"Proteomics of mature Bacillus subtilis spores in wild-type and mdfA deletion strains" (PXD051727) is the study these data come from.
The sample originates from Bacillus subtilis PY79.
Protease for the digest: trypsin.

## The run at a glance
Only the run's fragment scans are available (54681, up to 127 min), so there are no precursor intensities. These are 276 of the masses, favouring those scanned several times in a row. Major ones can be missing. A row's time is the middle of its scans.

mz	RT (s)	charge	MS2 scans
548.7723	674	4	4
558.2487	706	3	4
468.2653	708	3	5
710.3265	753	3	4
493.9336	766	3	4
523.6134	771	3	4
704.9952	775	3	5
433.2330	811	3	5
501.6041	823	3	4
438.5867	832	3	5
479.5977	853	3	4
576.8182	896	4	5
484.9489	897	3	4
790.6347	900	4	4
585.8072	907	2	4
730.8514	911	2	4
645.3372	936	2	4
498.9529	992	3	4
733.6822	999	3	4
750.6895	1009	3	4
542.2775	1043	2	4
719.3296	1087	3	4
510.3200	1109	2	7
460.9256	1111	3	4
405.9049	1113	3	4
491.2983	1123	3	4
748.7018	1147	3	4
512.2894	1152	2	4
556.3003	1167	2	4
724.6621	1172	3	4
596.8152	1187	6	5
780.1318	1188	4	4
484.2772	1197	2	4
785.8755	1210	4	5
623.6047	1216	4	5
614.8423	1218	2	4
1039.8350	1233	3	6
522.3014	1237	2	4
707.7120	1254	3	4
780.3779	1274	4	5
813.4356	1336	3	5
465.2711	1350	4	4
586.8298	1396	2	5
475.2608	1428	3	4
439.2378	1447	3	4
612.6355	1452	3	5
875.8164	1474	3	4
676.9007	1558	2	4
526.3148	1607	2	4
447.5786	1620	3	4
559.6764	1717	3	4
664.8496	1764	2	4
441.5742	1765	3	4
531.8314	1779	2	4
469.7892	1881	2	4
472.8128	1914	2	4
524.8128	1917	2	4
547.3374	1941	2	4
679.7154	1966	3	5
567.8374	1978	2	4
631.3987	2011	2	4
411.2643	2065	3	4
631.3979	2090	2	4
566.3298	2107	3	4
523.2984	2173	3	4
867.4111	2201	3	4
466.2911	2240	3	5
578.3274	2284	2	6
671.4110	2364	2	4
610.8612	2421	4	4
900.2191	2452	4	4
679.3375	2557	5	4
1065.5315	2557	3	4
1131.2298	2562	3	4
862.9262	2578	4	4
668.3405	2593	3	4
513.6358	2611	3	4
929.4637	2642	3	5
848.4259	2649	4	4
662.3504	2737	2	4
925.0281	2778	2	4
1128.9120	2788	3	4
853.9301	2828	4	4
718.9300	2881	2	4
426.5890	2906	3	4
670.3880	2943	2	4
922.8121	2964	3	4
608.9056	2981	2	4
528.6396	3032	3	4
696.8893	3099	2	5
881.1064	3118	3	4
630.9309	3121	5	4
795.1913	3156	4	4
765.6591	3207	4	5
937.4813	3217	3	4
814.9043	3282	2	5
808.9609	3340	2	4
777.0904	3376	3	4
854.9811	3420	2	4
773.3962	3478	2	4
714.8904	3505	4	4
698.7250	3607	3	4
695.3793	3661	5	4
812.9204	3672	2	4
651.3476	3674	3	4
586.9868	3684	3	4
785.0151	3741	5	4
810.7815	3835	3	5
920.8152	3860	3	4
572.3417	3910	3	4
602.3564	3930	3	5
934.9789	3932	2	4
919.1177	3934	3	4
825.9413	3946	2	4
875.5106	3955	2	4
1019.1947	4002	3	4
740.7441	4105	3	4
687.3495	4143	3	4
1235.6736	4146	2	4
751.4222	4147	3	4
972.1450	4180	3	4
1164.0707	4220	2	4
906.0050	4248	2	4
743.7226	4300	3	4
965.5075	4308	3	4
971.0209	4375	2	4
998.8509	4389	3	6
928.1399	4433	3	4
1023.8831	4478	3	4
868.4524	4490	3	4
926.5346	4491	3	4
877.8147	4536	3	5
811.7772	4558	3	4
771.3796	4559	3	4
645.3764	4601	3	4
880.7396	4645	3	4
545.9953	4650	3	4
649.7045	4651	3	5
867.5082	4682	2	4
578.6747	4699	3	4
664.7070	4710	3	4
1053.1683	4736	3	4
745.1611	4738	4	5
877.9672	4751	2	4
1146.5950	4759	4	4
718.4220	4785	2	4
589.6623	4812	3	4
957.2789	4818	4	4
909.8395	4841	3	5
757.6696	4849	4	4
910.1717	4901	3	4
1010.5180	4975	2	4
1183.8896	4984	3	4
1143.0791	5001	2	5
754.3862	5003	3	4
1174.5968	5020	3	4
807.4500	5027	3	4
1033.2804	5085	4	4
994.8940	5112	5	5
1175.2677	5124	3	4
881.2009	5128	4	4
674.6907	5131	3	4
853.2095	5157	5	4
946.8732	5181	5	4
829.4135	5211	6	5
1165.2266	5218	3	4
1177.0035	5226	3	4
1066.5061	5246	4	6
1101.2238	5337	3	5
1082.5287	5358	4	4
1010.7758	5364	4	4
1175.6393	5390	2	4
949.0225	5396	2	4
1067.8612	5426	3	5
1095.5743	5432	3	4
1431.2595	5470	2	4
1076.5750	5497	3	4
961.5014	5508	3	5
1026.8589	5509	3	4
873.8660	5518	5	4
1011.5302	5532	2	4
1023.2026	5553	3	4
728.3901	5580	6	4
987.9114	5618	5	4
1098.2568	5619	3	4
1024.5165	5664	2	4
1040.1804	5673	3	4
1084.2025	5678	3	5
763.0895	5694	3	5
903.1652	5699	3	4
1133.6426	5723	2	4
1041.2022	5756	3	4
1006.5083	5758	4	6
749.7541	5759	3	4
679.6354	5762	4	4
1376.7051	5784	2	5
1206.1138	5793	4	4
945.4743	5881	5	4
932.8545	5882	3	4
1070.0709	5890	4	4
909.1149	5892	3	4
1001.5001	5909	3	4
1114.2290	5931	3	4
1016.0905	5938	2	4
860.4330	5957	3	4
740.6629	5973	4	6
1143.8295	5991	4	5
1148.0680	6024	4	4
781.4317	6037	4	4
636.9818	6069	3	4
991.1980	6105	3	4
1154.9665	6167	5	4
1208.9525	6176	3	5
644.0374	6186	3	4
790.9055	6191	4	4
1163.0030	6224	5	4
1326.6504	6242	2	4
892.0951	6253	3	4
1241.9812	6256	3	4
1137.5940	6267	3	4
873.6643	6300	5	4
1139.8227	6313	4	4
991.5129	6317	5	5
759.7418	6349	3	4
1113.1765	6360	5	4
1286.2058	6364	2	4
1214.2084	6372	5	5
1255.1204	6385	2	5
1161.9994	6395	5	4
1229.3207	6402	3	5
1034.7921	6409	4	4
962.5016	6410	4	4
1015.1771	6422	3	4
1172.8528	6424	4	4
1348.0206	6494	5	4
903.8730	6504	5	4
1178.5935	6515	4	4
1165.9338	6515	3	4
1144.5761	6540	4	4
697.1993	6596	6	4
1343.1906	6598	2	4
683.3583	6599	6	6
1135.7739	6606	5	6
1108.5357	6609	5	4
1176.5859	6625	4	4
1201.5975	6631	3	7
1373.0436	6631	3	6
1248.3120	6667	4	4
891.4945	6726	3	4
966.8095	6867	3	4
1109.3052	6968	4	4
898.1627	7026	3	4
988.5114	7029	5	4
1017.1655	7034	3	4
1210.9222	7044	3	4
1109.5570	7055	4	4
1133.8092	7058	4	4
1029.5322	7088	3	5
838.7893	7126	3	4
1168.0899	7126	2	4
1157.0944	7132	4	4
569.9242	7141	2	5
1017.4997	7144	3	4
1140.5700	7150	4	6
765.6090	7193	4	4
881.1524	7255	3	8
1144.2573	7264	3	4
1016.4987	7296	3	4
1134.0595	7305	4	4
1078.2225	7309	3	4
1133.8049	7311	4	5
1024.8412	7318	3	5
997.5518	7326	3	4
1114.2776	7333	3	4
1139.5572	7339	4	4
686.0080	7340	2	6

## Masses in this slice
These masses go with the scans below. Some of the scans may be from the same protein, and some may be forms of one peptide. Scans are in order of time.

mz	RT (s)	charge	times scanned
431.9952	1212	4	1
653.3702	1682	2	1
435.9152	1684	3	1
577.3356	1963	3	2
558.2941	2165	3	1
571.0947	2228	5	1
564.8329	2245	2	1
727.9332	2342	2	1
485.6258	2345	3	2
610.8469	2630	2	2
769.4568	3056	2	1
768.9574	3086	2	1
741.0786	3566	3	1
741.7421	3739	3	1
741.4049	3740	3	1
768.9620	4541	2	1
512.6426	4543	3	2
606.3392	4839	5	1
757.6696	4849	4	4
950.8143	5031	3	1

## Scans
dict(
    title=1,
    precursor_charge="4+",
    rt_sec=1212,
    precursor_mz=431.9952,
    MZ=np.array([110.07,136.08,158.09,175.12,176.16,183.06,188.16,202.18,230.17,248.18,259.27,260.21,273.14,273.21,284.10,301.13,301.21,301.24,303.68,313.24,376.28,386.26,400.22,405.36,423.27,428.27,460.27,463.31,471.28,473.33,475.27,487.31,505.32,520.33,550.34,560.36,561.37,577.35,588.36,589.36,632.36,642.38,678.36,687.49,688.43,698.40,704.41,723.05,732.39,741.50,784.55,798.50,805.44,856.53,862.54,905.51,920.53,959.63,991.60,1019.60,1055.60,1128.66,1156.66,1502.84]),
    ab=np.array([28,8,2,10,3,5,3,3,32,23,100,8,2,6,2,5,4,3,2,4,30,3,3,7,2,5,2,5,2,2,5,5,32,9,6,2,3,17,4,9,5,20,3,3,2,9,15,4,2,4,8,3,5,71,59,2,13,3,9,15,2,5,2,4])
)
Peptide: [TMT6plex]-AM[Oxidation]K[TMT6plex]DYHEK[TMT6plex]
Confidence in the match: 0.99
Peak labels:
110.07,imm. H
136.08,imm. Y
230.17,intact tag
273.21,a1
301.21,b1
376.28,y1
487.31,y2-H2O
505.32,y2
642.38,y3
741.50,b3-CH4SO
805.44,y4
856.53,b4-CH4SO
920.53,b4
1019.60,b5-CH4SO
1156.66,b6-CH4SO

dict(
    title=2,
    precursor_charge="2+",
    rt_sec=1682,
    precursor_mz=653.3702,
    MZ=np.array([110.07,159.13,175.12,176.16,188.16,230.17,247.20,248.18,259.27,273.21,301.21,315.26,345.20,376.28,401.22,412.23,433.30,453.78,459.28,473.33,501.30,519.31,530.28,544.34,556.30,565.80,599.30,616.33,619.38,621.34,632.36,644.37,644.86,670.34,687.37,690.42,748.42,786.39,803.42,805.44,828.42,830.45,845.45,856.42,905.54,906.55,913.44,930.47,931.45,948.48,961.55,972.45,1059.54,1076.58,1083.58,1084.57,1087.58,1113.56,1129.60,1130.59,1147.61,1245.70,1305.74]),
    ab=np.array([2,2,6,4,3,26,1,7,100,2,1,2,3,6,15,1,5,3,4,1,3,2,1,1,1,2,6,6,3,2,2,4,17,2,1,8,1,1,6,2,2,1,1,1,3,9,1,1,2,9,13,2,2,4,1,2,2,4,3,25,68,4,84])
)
Peptide: [TMT6plex]-DRDAWGK[TMT6plex]
Confidence in the match: 0.99
Peak labels:
230.17,intact tag
345.20,b1
376.28,y1
433.30,y2
501.30,b2
599.30,b3-NH3
616.33,b3
619.38,y3
644.37,parent-H2O^2
644.86,parent-NH3^2
670.34,b4-NH3
687.37,b4
690.42,y4
805.44,y5
856.42,b5-NH3
913.44,b6-NH3
930.47,b6
961.55,y6
1305.74,parent

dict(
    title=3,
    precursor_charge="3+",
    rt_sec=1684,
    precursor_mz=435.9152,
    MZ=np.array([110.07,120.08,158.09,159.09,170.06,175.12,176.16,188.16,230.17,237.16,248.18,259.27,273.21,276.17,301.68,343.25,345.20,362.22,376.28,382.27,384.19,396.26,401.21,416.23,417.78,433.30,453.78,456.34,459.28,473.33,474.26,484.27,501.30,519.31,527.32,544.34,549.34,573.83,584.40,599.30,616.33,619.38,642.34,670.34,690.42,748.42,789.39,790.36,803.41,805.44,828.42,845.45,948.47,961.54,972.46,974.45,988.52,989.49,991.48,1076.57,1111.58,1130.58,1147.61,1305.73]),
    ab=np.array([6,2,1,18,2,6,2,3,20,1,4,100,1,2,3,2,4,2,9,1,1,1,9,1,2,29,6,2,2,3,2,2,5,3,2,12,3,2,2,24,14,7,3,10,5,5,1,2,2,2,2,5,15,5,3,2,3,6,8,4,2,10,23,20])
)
Same neutral mass as scan 2, in a different charge state and at about the same time. The peaks in common include that scan's b2, b3, y1, y2, y3, y4, y5 and y6.
Peptide: [TMT6plex]-DRDAWGK[TMT6plex]
Confidence in the match: 0.99
Peak labels:
159.09,imm. W
230.17,intact tag
301.68,y3-NH3^2
345.20,b1
376.28,y1
433.30,y2
484.27,b2-NH3
501.30,b2
599.30,b3-NH3
616.33,b3
619.38,y3
670.34,b4-NH3
690.42,y4
805.44,y5
961.54,y6
1305.73,parent

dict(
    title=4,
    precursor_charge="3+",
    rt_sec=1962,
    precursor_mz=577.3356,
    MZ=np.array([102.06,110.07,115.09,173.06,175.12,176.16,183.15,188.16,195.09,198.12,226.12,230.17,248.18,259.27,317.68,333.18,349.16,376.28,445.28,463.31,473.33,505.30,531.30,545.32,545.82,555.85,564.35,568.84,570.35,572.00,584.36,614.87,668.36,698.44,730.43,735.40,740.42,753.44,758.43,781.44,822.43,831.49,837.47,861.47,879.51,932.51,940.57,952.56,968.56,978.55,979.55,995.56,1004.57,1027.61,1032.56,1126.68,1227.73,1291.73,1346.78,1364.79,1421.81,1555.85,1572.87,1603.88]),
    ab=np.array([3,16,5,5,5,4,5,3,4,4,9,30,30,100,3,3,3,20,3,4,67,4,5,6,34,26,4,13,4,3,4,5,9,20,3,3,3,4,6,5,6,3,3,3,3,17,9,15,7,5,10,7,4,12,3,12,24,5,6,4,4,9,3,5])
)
Peptide: M[Oxidation]K[TMT6plex]ETSPIPQPK[TMT6plex]
Confidence in the match: 0.99
Peak labels:
102.06,imm. E
230.17,intact tag
317.68,b3^2
376.28,y1
473.33,y2
505.30,b2
570.35,b3-CH4SO
584.36,y3-NH3
698.44,y4
735.40,b4
758.43,b5-CH4SO
822.43,b5
968.56,b7-CH4SO
1004.57,a7
1032.56,b7

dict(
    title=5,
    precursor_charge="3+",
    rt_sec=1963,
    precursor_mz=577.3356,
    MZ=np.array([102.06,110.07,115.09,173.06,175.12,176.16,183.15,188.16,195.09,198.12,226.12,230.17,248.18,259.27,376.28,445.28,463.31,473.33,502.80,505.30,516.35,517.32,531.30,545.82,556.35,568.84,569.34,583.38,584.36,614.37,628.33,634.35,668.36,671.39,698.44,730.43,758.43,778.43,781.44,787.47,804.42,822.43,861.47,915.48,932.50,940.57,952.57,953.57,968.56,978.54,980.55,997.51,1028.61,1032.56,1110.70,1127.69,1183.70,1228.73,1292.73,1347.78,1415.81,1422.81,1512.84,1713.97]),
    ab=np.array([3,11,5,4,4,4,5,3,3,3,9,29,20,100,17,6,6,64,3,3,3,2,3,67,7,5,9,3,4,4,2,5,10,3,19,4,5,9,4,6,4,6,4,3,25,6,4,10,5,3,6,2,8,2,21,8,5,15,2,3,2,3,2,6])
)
Same precursor as scan 4 and at about the same time. Recurring here: scan 4's b2, b5, b7, y1, y2 and y4.
Peptide: M[Oxidation]K[TMT6plex]ETSPIPQPK[TMT6plex]
Confidence in the match: 0.99
Peak labels:
102.06,imm. E
230.17,intact tag
376.28,y1
473.33,y2
505.30,b2
583.38,y3-H2O
584.36,y3-NH3
634.35,b3
671.39,b4-CH4SO
698.44,y4
758.43,b5-CH4SO
804.42,b5-H2O
822.43,b5
968.56,b7-CH4SO
1032.56,b7

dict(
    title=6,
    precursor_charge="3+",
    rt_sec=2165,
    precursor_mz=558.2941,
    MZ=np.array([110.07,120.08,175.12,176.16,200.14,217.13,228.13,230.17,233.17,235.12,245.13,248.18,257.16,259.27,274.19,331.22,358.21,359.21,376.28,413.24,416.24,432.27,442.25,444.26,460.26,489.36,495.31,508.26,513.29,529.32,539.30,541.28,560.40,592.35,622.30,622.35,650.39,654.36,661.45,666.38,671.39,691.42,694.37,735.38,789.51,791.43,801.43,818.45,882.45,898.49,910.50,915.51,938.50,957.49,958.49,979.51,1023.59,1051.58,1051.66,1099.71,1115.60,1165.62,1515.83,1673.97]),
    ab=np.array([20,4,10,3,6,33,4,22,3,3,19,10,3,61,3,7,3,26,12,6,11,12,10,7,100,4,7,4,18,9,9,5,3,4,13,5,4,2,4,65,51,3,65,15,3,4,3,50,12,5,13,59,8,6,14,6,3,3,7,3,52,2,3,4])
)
Peptide: [TMT6plex]-ETPHPFINSM[Oxidation]VR
Confidence in the match: 0.99
Peak labels:
110.07,imm. H
120.08,imm. F
175.12,y1
230.17,intact tag
257.16,y2-NH3
274.19,y2
331.22,a1
358.21,PFI internal
359.21,b1
432.27,a2
442.25,b2-H2O
444.26,y4-CH4SO
460.26,b2
508.26,y4
529.32,a3
539.30,b3-H2O
622.30,y5
666.38,a4
671.39,y6-CH4SO
694.37,b4
735.38,y6
791.43,b5
818.45,y7-CH4SO
882.45,y7
910.50,a6
915.51,y8-CH4SO
938.50,b6
979.51,y8
1023.59,a7
1051.58,b7
1165.62,b8

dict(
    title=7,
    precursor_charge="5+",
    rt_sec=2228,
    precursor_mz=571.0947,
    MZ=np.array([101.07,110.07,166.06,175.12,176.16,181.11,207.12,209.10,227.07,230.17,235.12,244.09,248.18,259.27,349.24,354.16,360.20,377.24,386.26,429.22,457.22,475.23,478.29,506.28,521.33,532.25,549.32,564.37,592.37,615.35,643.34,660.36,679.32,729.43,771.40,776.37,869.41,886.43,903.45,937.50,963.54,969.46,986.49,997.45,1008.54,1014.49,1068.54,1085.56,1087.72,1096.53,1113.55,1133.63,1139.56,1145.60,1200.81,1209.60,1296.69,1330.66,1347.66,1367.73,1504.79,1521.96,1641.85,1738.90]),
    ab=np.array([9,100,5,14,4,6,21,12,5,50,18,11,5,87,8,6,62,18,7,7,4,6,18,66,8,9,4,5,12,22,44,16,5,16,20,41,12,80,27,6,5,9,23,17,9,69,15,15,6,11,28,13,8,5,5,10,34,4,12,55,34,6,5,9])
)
Peptide: [TMT6plex]-FEHQDQVPHHAYK[TMT6plex]PFGN[Deamidated]GQR
Confidence in the match: 0.99
Peak labels:
101.07,imm. Q
110.07,imm. H
175.12,y1
181.11,HA-CO internal
207.12,PH-CO internal
209.10,HA internal
230.17,intact tag
235.12,PH internal
244.09,QD internal
349.24,a1
360.20,y3
377.24,b1
457.22,y4-H2O
475.23,y4
478.29,a2
506.28,b2
521.33,YK[TMT6plex] internal
532.25,y5
592.37,AYK[TMT6plex] internal
615.35,a3
643.34,b3
679.32,y6
729.43,HAYK[TMT6plex] internal
771.40,b4
776.37,y7
869.41,b5-NH3
886.43,b5
963.54,PHHAYK[TMT6plex] internal
986.49,a6
997.45,b6-NH3
1014.49,b6
1085.56,a7
1096.53,b7-NH3
1113.55,b7
1133.63,y8
1296.69,y9
1347.66,b9
1367.73,y10
1504.79,y11
1641.85,y12
1738.90,y13

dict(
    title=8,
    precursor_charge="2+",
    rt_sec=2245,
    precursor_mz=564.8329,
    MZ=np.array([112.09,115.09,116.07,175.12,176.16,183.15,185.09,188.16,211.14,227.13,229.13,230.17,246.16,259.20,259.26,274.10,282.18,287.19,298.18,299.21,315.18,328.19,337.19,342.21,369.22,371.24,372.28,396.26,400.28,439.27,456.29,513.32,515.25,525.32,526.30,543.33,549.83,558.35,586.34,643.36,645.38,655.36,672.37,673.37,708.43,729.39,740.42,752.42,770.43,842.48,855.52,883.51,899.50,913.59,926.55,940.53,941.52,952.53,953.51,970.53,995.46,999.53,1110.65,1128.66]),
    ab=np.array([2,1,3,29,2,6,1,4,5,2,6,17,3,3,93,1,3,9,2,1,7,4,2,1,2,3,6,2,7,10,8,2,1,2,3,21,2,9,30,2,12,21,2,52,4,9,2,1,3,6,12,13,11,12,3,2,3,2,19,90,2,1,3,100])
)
Peptide: [TMT6plex]-GLGESPLAR
Confidence in the match: 0.99
Peak labels:
112.09,imm. R-NH3
175.12,y1
229.13,y2-NH3
230.17,intact tag
246.16,y2
259.20,a1
274.10,GES internal
282.18,PLA internal
287.19,b1
298.18,SPL internal
342.21,y3-NH3
369.22,SPLA internal
372.28,a2
400.28,b2
439.27,y4-NH3
456.29,y4
525.32,y5-H2O
526.30,y5-NH3
543.33,y5
558.35,a4
586.34,b4
645.38,a5
655.36,b5-H2O
672.37,y6
673.37,b5
729.39,y7
752.42,b6-H2O
770.43,b6
842.48,y8
855.52,a7
883.51,b7
1128.66,parent

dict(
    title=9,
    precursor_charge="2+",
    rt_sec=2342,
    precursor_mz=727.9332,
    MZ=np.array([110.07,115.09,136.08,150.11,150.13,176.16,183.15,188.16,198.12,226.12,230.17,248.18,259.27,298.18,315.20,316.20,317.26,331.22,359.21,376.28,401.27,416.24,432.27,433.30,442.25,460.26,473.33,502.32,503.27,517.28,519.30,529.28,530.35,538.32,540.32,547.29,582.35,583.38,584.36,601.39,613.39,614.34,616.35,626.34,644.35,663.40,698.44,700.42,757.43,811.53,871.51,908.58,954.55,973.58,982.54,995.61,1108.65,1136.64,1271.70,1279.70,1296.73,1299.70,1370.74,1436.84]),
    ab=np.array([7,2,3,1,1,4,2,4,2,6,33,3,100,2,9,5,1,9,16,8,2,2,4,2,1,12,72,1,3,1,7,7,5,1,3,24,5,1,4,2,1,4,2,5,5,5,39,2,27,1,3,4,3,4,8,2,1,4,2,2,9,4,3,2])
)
Relative to scan 4, the neutral mass is about 275.13 Da lighter. Shared peaks include that scan's y1, y2 and y4. Shifted by that mass: that scan's b4 to 460.26 (b2 here), b5 to 547.29 (b3 here), b7 to 757.43 (b5 here).
Peptide: [TMT6plex]-ETSPIPQPK[TMT6plex]
Confidence in the match: 0.99
Peak labels:
198.12,PQ-CO internal
226.12,PQ internal
230.17,intact tag
298.18,SPI internal
331.22,a1
359.21,b1
376.28,y1
432.27,a2
442.25,b2-H2O
460.26,b2
473.33,y2
519.30,a3
529.28,b3-H2O
540.32,y8-NH3^2
547.29,b3
583.38,y3-H2O
584.36,y3-NH3
601.39,y3
616.35,a4
626.34,b4-H2O
644.35,b4
698.44,y4
757.43,b5
811.53,y5
908.58,y6
954.55,a7
982.54,b7
995.61,y7

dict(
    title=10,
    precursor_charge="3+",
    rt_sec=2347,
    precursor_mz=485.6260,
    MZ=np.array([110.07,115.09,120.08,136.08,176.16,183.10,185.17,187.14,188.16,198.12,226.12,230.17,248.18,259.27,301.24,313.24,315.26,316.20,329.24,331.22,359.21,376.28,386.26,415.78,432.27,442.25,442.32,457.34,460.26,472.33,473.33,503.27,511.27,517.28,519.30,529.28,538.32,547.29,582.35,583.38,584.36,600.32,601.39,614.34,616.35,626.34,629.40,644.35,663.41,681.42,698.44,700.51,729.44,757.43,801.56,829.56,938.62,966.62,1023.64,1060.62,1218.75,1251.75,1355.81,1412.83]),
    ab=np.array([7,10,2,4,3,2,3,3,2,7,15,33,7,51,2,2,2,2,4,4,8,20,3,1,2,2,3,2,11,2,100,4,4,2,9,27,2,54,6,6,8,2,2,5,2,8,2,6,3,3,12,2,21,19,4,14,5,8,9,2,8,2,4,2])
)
The same neutral mass as scan 9, in a different charge state and at about the same time. Shared peaks include scan 9's b2, b3, b4, b5, y1, y2, y3 and y4.
Peptide: [TMT6plex]-ETSPIPQPK[TMT6plex]
Confidence in the match: 0.99
Peak labels:
198.12,PQ-CO internal
226.12,PQ internal
230.17,intact tag
331.22,a1
359.21,b1
376.28,y1
432.27,a2
442.25,b2-H2O
460.26,b2
473.33,y2
519.30,a3
529.28,b3-H2O
547.29,b3
583.38,y3-H2O
584.36,y3-NH3
601.39,y3
616.35,a4
626.34,b4-H2O
644.35,b4
681.42,y4-NH3
698.44,y4
729.44,a5
757.43,b5

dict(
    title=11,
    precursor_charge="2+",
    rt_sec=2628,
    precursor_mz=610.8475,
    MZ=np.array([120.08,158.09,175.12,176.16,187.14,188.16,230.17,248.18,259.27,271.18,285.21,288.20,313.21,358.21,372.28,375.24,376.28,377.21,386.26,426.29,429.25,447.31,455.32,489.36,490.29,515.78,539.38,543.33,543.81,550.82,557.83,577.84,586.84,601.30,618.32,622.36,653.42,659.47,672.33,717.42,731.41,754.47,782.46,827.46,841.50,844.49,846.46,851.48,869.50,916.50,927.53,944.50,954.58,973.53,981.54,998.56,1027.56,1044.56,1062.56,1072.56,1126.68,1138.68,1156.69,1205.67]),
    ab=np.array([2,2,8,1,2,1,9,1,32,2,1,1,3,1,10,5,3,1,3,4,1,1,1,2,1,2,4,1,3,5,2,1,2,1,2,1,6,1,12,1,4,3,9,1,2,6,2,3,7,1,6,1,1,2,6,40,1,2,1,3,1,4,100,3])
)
Peptide: [TMT6plex]-M[Oxidation]ILNESLR
Confidence in the match: 0.90
Peak labels:
158.09,y1-NH3
175.12,y1
230.17,intact tag
271.18,y2-NH3
288.20,y2
358.21,y3-NH3
375.24,y3
377.21,b1
426.29,b2-CH4SO
490.29,b2
539.38,b3-CH4SO
601.30,y5-NH3
618.32,y5
653.42,b4-CH4SO
717.42,b4
731.41,y6
782.46,b5-CH4SO
827.46,y7-NH3
844.49,y7
846.46,b5
869.50,b6-CH4SO

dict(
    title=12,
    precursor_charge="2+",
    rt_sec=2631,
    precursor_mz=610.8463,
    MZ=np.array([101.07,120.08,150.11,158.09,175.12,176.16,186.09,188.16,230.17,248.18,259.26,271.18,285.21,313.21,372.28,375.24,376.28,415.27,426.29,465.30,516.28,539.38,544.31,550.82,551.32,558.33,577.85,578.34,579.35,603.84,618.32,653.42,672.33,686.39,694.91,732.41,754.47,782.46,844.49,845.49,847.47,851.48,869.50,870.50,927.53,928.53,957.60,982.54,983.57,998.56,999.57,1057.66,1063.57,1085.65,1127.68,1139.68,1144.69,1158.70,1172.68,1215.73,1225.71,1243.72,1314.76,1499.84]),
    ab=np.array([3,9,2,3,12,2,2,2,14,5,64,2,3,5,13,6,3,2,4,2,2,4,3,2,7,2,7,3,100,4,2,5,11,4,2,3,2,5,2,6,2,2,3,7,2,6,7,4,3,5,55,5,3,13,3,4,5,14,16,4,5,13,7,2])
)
Same precursor as scan 11 and at about the same time. Recurring here: scan 11's y1, y3, y5 and y7.
Peptide: [TMT6plex]-M[Oxidation]ILNESLR
Confidence in the match: 0.90
Peak labels:
158.09,y1-NH3
175.12,y1
230.17,intact tag
271.18,y2-NH3
375.24,y3
426.29,b2-CH4SO
539.38,b3-CH4SO
618.32,y5
653.42,b4-CH4SO
782.46,b5-CH4SO
844.49,y7
869.50,b6-CH4SO

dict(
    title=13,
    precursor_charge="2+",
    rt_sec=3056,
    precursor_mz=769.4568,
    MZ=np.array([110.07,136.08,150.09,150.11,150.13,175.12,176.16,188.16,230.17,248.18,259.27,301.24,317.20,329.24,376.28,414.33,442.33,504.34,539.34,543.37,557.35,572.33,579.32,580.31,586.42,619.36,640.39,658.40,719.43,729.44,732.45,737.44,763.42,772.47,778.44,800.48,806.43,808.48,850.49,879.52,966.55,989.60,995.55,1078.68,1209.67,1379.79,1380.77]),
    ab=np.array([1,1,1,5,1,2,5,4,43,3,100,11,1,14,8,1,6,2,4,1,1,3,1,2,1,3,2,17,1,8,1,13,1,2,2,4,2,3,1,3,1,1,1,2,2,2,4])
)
Peptide: [TMT6plex]-VLTDAAPTYK[TMT6plex] with an M+1 precursor
Confidence in the match: 0.99
Peak labels:
136.08,imm. Y
230.17,intact tag
301.24,a1
329.24,b1
376.28,y1
414.33,a2
442.33,b2
539.34,y2
543.37,b3
640.39,y3
658.40,b4
719.43,y4-H2O
729.44,b5
737.44,y4
800.48,b6
808.48,y5
879.52,y6

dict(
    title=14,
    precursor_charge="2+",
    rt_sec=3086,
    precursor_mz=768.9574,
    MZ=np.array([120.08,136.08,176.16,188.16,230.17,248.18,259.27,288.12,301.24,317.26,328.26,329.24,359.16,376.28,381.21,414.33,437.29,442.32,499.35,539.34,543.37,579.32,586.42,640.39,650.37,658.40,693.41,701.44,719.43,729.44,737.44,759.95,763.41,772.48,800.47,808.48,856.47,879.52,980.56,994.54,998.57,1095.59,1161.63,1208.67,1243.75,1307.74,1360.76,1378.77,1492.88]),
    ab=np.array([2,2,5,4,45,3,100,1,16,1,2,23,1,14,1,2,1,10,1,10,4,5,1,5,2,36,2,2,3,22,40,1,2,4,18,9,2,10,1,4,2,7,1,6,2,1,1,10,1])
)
Peptide: [TMT6plex]-VLTDAAPTYK[TMT6plex]
Confidence in the match: 0.99
Peak labels:
136.08,imm. Y
230.17,intact tag
288.12,TDA internal
301.24,a1
329.24,b1
359.16,TDAA internal
376.28,y1
414.33,a2
442.32,b2
539.34,y2
543.37,b3
640.39,y3
658.40,b4
701.44,a5
719.43,y4-H2O
729.44,b5
737.44,y4
759.95,parent-H2O^2
772.48,a6
800.47,b6
808.48,y5
879.52,y6
980.56,b8-H2O
994.54,y7
998.57,b8
1095.59,y8
1161.63,b9
1208.67,y9

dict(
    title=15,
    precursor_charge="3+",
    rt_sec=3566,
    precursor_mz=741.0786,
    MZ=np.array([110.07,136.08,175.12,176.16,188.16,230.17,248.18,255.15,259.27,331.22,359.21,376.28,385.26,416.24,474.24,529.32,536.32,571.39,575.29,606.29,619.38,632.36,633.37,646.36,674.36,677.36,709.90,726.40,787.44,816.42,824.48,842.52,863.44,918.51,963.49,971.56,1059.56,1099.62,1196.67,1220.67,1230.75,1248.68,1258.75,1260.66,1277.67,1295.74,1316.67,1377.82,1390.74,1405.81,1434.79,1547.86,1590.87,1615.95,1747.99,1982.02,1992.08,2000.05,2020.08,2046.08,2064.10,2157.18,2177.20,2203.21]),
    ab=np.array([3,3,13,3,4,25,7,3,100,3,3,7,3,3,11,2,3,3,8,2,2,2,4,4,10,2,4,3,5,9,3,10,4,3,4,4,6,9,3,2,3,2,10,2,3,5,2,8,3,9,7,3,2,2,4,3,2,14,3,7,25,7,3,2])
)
Peptide: [TMT6plex]-EDTVIGGK[TMT6plex]FPITTNDR
Confidence in the match: 0.99
Peak labels:
175.12,y1
230.17,intact tag
331.22,a1
359.21,b1
474.24,b2
575.29,b3
606.29,y5
619.38,GGK[TMT6plex]F internal
646.36,a4
674.36,b4
787.44,b5
816.42,y7
963.49,y8
1230.75,a8
1258.75,b8
1377.82,a9
1405.81,b9
1434.79,y11
1615.95,b11
1747.99,y14

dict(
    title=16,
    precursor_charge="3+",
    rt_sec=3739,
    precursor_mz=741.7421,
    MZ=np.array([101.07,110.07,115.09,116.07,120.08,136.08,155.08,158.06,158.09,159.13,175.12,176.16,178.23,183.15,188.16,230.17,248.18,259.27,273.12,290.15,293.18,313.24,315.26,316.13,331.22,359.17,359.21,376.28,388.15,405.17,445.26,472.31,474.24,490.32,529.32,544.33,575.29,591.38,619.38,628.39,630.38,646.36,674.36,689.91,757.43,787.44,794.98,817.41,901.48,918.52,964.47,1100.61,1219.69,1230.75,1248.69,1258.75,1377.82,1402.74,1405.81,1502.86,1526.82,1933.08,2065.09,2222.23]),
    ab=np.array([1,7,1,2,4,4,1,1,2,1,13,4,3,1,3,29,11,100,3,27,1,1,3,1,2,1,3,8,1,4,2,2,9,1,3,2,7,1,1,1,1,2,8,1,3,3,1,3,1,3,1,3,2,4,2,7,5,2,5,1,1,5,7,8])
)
Peptide: [TMT6plex]-EDTVIGGK[TMT6plex]FPITTN[Deamidated]DR with an M+1 precursor
Confidence in the match: 0.90
Peak labels:
120.08,imm. F
158.09,y1-NH3
175.12,y1
230.17,intact tag
273.12,y2-NH3
290.15,y2
331.22,a1
359.21,b1
388.15,y3-NH3
405.17,y3
472.31,GGK[TMT6plex] internal
474.24,b2
575.29,b3
619.38,GGK[TMT6plex]F internal
646.36,a4
674.36,b4
787.44,b5
817.41,y7
901.48,b7
964.47,y8
1230.75,a8
1258.75,b8
1377.82,a9
1405.81,b9
1502.86,b10
1933.08,b14

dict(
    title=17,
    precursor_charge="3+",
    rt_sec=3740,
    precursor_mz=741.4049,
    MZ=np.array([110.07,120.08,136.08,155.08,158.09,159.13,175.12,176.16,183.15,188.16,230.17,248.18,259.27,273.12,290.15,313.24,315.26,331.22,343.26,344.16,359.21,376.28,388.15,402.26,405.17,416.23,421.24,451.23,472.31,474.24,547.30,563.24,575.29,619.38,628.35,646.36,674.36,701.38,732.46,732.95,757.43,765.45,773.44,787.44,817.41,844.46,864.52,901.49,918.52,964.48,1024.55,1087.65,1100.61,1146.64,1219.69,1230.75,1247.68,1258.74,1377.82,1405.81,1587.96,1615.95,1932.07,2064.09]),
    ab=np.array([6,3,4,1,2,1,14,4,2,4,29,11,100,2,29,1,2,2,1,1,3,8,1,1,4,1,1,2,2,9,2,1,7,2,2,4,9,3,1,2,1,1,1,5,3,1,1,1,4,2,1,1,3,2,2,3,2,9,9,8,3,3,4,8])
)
Compared with scan 15, this peptide measures about 0.98 Da heavier. The peaks in common include scan 15's b2, b3, b4, b5, b8, b9, b11 and y1. Moved by the same mass: that scan's y7 to 817.41, y8 to 964.48.
Peptide: [TMT6plex]-EDTVIGGK[TMT6plex]FPITTN[Deamidated]DR
Confidence in the match: 0.99
Peak labels:
120.08,imm. F
158.09,y1-NH3
175.12,y1
230.17,intact tag
273.12,y2-NH3
290.15,y2
331.22,a1
359.21,b1
388.15,y3-NH3
405.17,y3
472.31,GGK[TMT6plex] internal
474.24,b2
547.30,a3
575.29,b3
619.38,GGK[TMT6plex]F internal
646.36,a4
674.36,b4
787.44,b5
817.41,y7
844.46,b6
901.49,b7
964.48,y8
1024.55,b15^2
1230.75,a8
1258.74,b8
1377.82,a9
1405.81,b9
1587.96,a11
1615.95,b11

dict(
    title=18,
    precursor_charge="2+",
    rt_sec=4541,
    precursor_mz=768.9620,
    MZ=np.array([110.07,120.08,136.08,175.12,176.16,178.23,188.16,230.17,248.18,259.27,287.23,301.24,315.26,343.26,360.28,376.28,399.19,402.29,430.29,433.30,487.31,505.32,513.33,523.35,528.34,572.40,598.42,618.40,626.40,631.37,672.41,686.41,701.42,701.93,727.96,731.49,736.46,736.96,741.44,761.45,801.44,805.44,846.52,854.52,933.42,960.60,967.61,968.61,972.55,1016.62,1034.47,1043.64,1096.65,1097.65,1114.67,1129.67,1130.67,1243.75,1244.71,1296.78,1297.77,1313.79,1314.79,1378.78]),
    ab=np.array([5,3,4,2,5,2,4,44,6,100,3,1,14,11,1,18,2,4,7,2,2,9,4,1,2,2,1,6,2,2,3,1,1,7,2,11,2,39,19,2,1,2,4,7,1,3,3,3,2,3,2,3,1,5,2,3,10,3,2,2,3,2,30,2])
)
Peptide: [TMT6plex]-ISM[Oxidation]LDLLEK[TMT6plex] with an M+1 precursor
Confidence in the match: 0.99
Peak labels:
230.17,intact tag
315.26,a1
343.26,b1
376.28,y1
402.29,a2
430.29,b2
487.31,y2-H2O
505.32,y2
513.33,b3-CH4SO
618.40,y3
626.40,b4-CH4SO
731.49,y4
736.46,parent-CH4SO^2
736.96,parent-CH4SO^2 isotope
741.44,b5-CH4SO
805.44,b5
846.52,y5
854.52,b6-CH4SO
967.61,b7-CH4SO
968.61,b7-CH4SO isotope
1096.65,b8-CH4SO
1097.65,b8-CH4SO isotope
1129.67,y8-CH4SO
1130.67,y8-CH4SO isotope

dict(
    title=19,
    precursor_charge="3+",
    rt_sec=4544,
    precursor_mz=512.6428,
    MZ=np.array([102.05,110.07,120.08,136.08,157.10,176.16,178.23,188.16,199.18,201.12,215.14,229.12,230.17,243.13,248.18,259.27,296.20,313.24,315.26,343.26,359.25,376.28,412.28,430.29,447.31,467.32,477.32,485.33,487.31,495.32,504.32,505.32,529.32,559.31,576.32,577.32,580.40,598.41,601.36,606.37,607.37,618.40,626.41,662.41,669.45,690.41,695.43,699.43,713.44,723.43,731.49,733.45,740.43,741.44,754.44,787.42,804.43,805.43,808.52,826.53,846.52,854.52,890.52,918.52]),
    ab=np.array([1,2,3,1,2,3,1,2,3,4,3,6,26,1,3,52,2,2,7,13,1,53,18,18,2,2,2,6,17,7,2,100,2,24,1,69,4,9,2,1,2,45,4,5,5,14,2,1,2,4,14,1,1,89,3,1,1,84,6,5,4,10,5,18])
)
Peptide: [TMT6plex]-ISM[Oxidation]LDLLEK[TMT6plex]
Confidence in the match: 0.99
Peak labels:
102.05,imm. E
201.12,LD-CO internal
215.14,LE-CO internal
229.12,LD internal
230.17,intact tag
243.13,LE internal
315.26,a1
343.26,b1
359.25,y1-NH3
376.28,y1
412.28,b2-H2O
430.29,b2
487.31,y2-H2O
505.32,y2
559.31,b3-H2O
577.32,b3
618.40,y3
626.41,b4-CH4SO
662.41,a4
690.41,b4
731.49,y4
741.44,b5-CH4SO
787.42,b5-H2O
805.43,b5
846.52,y5
854.52,b6-CH4SO
890.52,a6
918.52,b6

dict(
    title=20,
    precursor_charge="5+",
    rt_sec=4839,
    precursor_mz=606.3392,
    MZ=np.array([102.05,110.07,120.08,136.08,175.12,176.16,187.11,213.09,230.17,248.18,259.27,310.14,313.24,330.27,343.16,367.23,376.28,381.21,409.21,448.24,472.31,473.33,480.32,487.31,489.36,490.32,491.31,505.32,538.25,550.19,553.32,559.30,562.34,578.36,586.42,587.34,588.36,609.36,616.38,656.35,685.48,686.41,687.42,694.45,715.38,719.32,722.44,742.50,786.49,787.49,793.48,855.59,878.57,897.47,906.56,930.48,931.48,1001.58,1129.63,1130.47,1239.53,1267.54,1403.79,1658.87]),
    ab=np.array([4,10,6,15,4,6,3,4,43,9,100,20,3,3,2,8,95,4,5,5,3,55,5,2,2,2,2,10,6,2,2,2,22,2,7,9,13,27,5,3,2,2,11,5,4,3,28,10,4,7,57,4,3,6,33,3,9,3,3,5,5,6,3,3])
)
Peptide: [TMT6plex]-HIEIALPPDVEYQEGDHLGVLPK[TMT6plex]
Confidence in the match: 0.99
Peak labels:
102.05,imm. E
110.07,imm. H
136.08,imm. Y
213.09,PD internal
230.17,intact tag
310.14,PPD internal
367.23,b1
376.28,y1
409.21,PPDV internal
473.33,y2
480.32,b2
538.25,PPDVE internal
586.42,y3
609.36,b3
685.48,y4
694.45,a4
722.44,b4
742.50,y5
793.48,b5
855.59,y6
878.57,a6
906.56,b6
1403.79,y11-H2O

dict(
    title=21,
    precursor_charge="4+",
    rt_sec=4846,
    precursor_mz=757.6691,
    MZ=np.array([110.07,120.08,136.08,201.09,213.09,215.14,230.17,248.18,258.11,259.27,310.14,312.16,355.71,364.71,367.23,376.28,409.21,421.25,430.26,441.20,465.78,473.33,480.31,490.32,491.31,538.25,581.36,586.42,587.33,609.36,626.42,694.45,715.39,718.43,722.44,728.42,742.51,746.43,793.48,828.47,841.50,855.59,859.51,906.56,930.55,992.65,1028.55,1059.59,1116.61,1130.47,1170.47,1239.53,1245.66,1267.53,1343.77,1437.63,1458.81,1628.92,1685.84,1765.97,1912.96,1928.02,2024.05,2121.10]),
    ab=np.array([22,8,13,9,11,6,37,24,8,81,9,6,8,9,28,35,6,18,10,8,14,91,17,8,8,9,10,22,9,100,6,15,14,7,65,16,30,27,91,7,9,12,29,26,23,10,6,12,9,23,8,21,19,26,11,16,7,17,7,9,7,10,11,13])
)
The same neutral mass as scan 20, at another charge and at about the same time. The peaks in common include that scan's b4, b5, b6, y1, y2, y3, y5 and y6.
Peptide: [TMT6plex]-HIEIALPPDVEYQEGDHLGVLPK[TMT6plex]
Confidence in the match: 0.99
Peak labels:
110.07,imm. H
136.08,imm. Y
213.09,PD internal
230.17,intact tag
258.11,QE internal
310.14,PPD internal
312.16,PDV internal
367.23,b1
376.28,y1
409.21,PPDV internal
441.20,PDVE internal
473.33,y2
480.31,b2
538.25,PPDVE internal
581.36,a3
586.42,y3
609.36,b3
694.45,a4
722.44,b4
742.51,y5
793.48,b5
855.59,y6
906.56,b6
992.65,y7
1928.02,y15

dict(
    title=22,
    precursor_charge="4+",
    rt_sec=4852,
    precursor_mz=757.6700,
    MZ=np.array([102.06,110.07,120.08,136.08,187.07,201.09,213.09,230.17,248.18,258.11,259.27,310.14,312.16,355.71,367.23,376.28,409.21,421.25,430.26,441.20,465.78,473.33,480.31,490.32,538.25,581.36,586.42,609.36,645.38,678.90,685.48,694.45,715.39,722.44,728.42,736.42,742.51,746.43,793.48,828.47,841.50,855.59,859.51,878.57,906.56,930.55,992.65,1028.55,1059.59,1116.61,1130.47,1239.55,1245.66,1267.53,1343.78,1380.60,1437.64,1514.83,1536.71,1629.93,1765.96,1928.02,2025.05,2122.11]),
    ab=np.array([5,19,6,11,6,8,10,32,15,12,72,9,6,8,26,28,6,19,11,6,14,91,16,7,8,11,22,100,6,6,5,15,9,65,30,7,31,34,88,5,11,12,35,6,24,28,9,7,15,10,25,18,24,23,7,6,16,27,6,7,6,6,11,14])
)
Same precursor as scan 21 and at about the same time. The peaks in common include scan 21's b6, y1, y2, y3, y5, y6, y7 and y15.
Peptide: [TMT6plex]-HIEIALPPDVEYQEGDHLGVLPK[TMT6plex]
Confidence in the match: 0.99
Peak labels:
102.06,imm. E
110.07,imm. H
136.08,imm. Y
187.07,EG internal
213.09,PD internal
230.17,intact tag
258.11,QE internal
310.14,PPD internal
312.16,PDV internal
367.23,b1
376.28,y1
409.21,PPDV internal
441.20,PDVE internal
473.33,y2
480.31,b2
538.25,PPDVE internal
581.36,a3
586.42,y3
609.36,b3
685.48,y4
694.45,a4
722.44,b4
742.51,y5
793.48,b5
855.59,y6
878.57,a6
906.56,b6
992.65,y7
1928.02,y15
2025.05,y16
2122.11,y17

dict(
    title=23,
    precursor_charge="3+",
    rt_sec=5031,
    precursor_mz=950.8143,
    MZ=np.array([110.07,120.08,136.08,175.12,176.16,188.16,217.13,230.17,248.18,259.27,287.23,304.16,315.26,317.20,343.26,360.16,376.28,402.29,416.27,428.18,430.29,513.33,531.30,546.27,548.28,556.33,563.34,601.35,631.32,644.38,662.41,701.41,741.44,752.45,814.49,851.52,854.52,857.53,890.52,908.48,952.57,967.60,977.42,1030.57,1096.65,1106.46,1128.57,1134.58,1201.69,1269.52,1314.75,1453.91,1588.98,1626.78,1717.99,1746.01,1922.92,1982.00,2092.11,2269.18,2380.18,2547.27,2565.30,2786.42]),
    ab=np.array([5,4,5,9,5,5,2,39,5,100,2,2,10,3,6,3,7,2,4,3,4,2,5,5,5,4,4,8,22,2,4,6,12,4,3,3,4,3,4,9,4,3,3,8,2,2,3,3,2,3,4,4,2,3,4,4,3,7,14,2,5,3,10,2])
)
Peptide: [TMT6plex]-ISM[Oxidation]LDLLEK[TMT6plex]YEAC[Carbamidomethyl]DM[Oxidation]PFER
Confidence in the match: 0.25
Peak labels:
120.08,imm. F
136.08,imm. Y
175.12,y1
230.17,intact tag
304.16,y2
315.26,a1
343.26,b1
402.29,a2
430.29,b2
513.33,b3-CH4SO
548.28,y4
631.32,y5-CH4SO
741.44,b5-CH4SO
854.52,b6-CH4SO
967.60,b7-CH4SO
977.42,y8-CH4SO
1096.65,b8-CH4SO
1106.46,y9-CH4SO
1269.52,y10-CH4SO
1453.91,b9-CH4SO
1626.78,y11-CH4SO
1746.01,b11-CH4SO
1982.00,y14-CH4SO
2092.11,b14-CH4SO
2547.27,b17

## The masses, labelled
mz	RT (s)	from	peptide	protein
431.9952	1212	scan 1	[TMT6plex]-AM[Oxidation]K[TMT6plex]DYHEK[TMT6plex]	cypD
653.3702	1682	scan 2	[TMT6plex]-DRDAWGK[TMT6plex]	cypD
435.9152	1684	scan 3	[TMT6plex]-DRDAWGK[TMT6plex]	cypD
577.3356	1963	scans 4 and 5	M[Oxidation]K[TMT6plex]ETSPIPQPK[TMT6plex]	cypD
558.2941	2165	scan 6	[TMT6plex]-ETPHPFINSM[Oxidation]VR	cypD
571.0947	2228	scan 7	[TMT6plex]-FEHQDQVPHHAYK[TMT6plex]PFGN[Deamidated]GQR	cypD
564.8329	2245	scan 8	[TMT6plex]-GLGESPLAR	cypD
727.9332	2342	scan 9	[TMT6plex]-ETSPIPQPK[TMT6plex]	cypD
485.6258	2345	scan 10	[TMT6plex]-ETSPIPQPK[TMT6plex]	cypD
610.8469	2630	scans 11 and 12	[TMT6plex]-M[Oxidation]ILNESLR	cypD
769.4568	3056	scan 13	[TMT6plex]-VLTDAAPTYK[TMT6plex] with an M+1 precursor	cypD
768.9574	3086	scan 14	[TMT6plex]-VLTDAAPTYK[TMT6plex]	cypD
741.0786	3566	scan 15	[TMT6plex]-EDTVIGGK[TMT6plex]FPITTNDR	cypD
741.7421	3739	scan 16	[TMT6plex]-EDTVIGGK[TMT6plex]FPITTN[Deamidated]DR with an M+1 precursor	cypD
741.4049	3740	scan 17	[TMT6plex]-EDTVIGGK[TMT6plex]FPITTN[Deamidated]DR	cypD
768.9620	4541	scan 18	[TMT6plex]-ISM[Oxidation]LDLLEK[TMT6plex] with an M+1 precursor	cypD
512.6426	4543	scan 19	[TMT6plex]-ISM[Oxidation]LDLLEK[TMT6plex]	cypD
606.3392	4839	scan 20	[TMT6plex]-HIEIALPPDVEYQEGDHLGVLPK[TMT6plex]	cypD
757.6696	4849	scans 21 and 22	[TMT6plex]-HIEIALPPDVEYQEGDHLGVLPK[TMT6plex]	cypD
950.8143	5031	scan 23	[TMT6plex]-ISM[Oxidation]LDLLEK[TMT6plex]YEAC[Carbamidomethyl]DM[Oxidation]PFER (only a guess)	cypD, if the peptide is right

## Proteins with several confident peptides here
- Scans 1, 2, 3, 4, 5, 6, 7, 8, 9, 10, 11, 12, 13, 14, 15, 16, 17, 18, 19, 20, 21 and 22: 12 peptides of Bifunctional cytochrome P450/NADPH--P450 reductase 1 (cypD, O08394). These scans cover residues 1-11, 113-120, 170-181, 300-309, 319-326, 340-355, 366-372, 382-401, 661-669, 695-717 and 811-819 of its 1061 residues. Scan 23 may belong here too.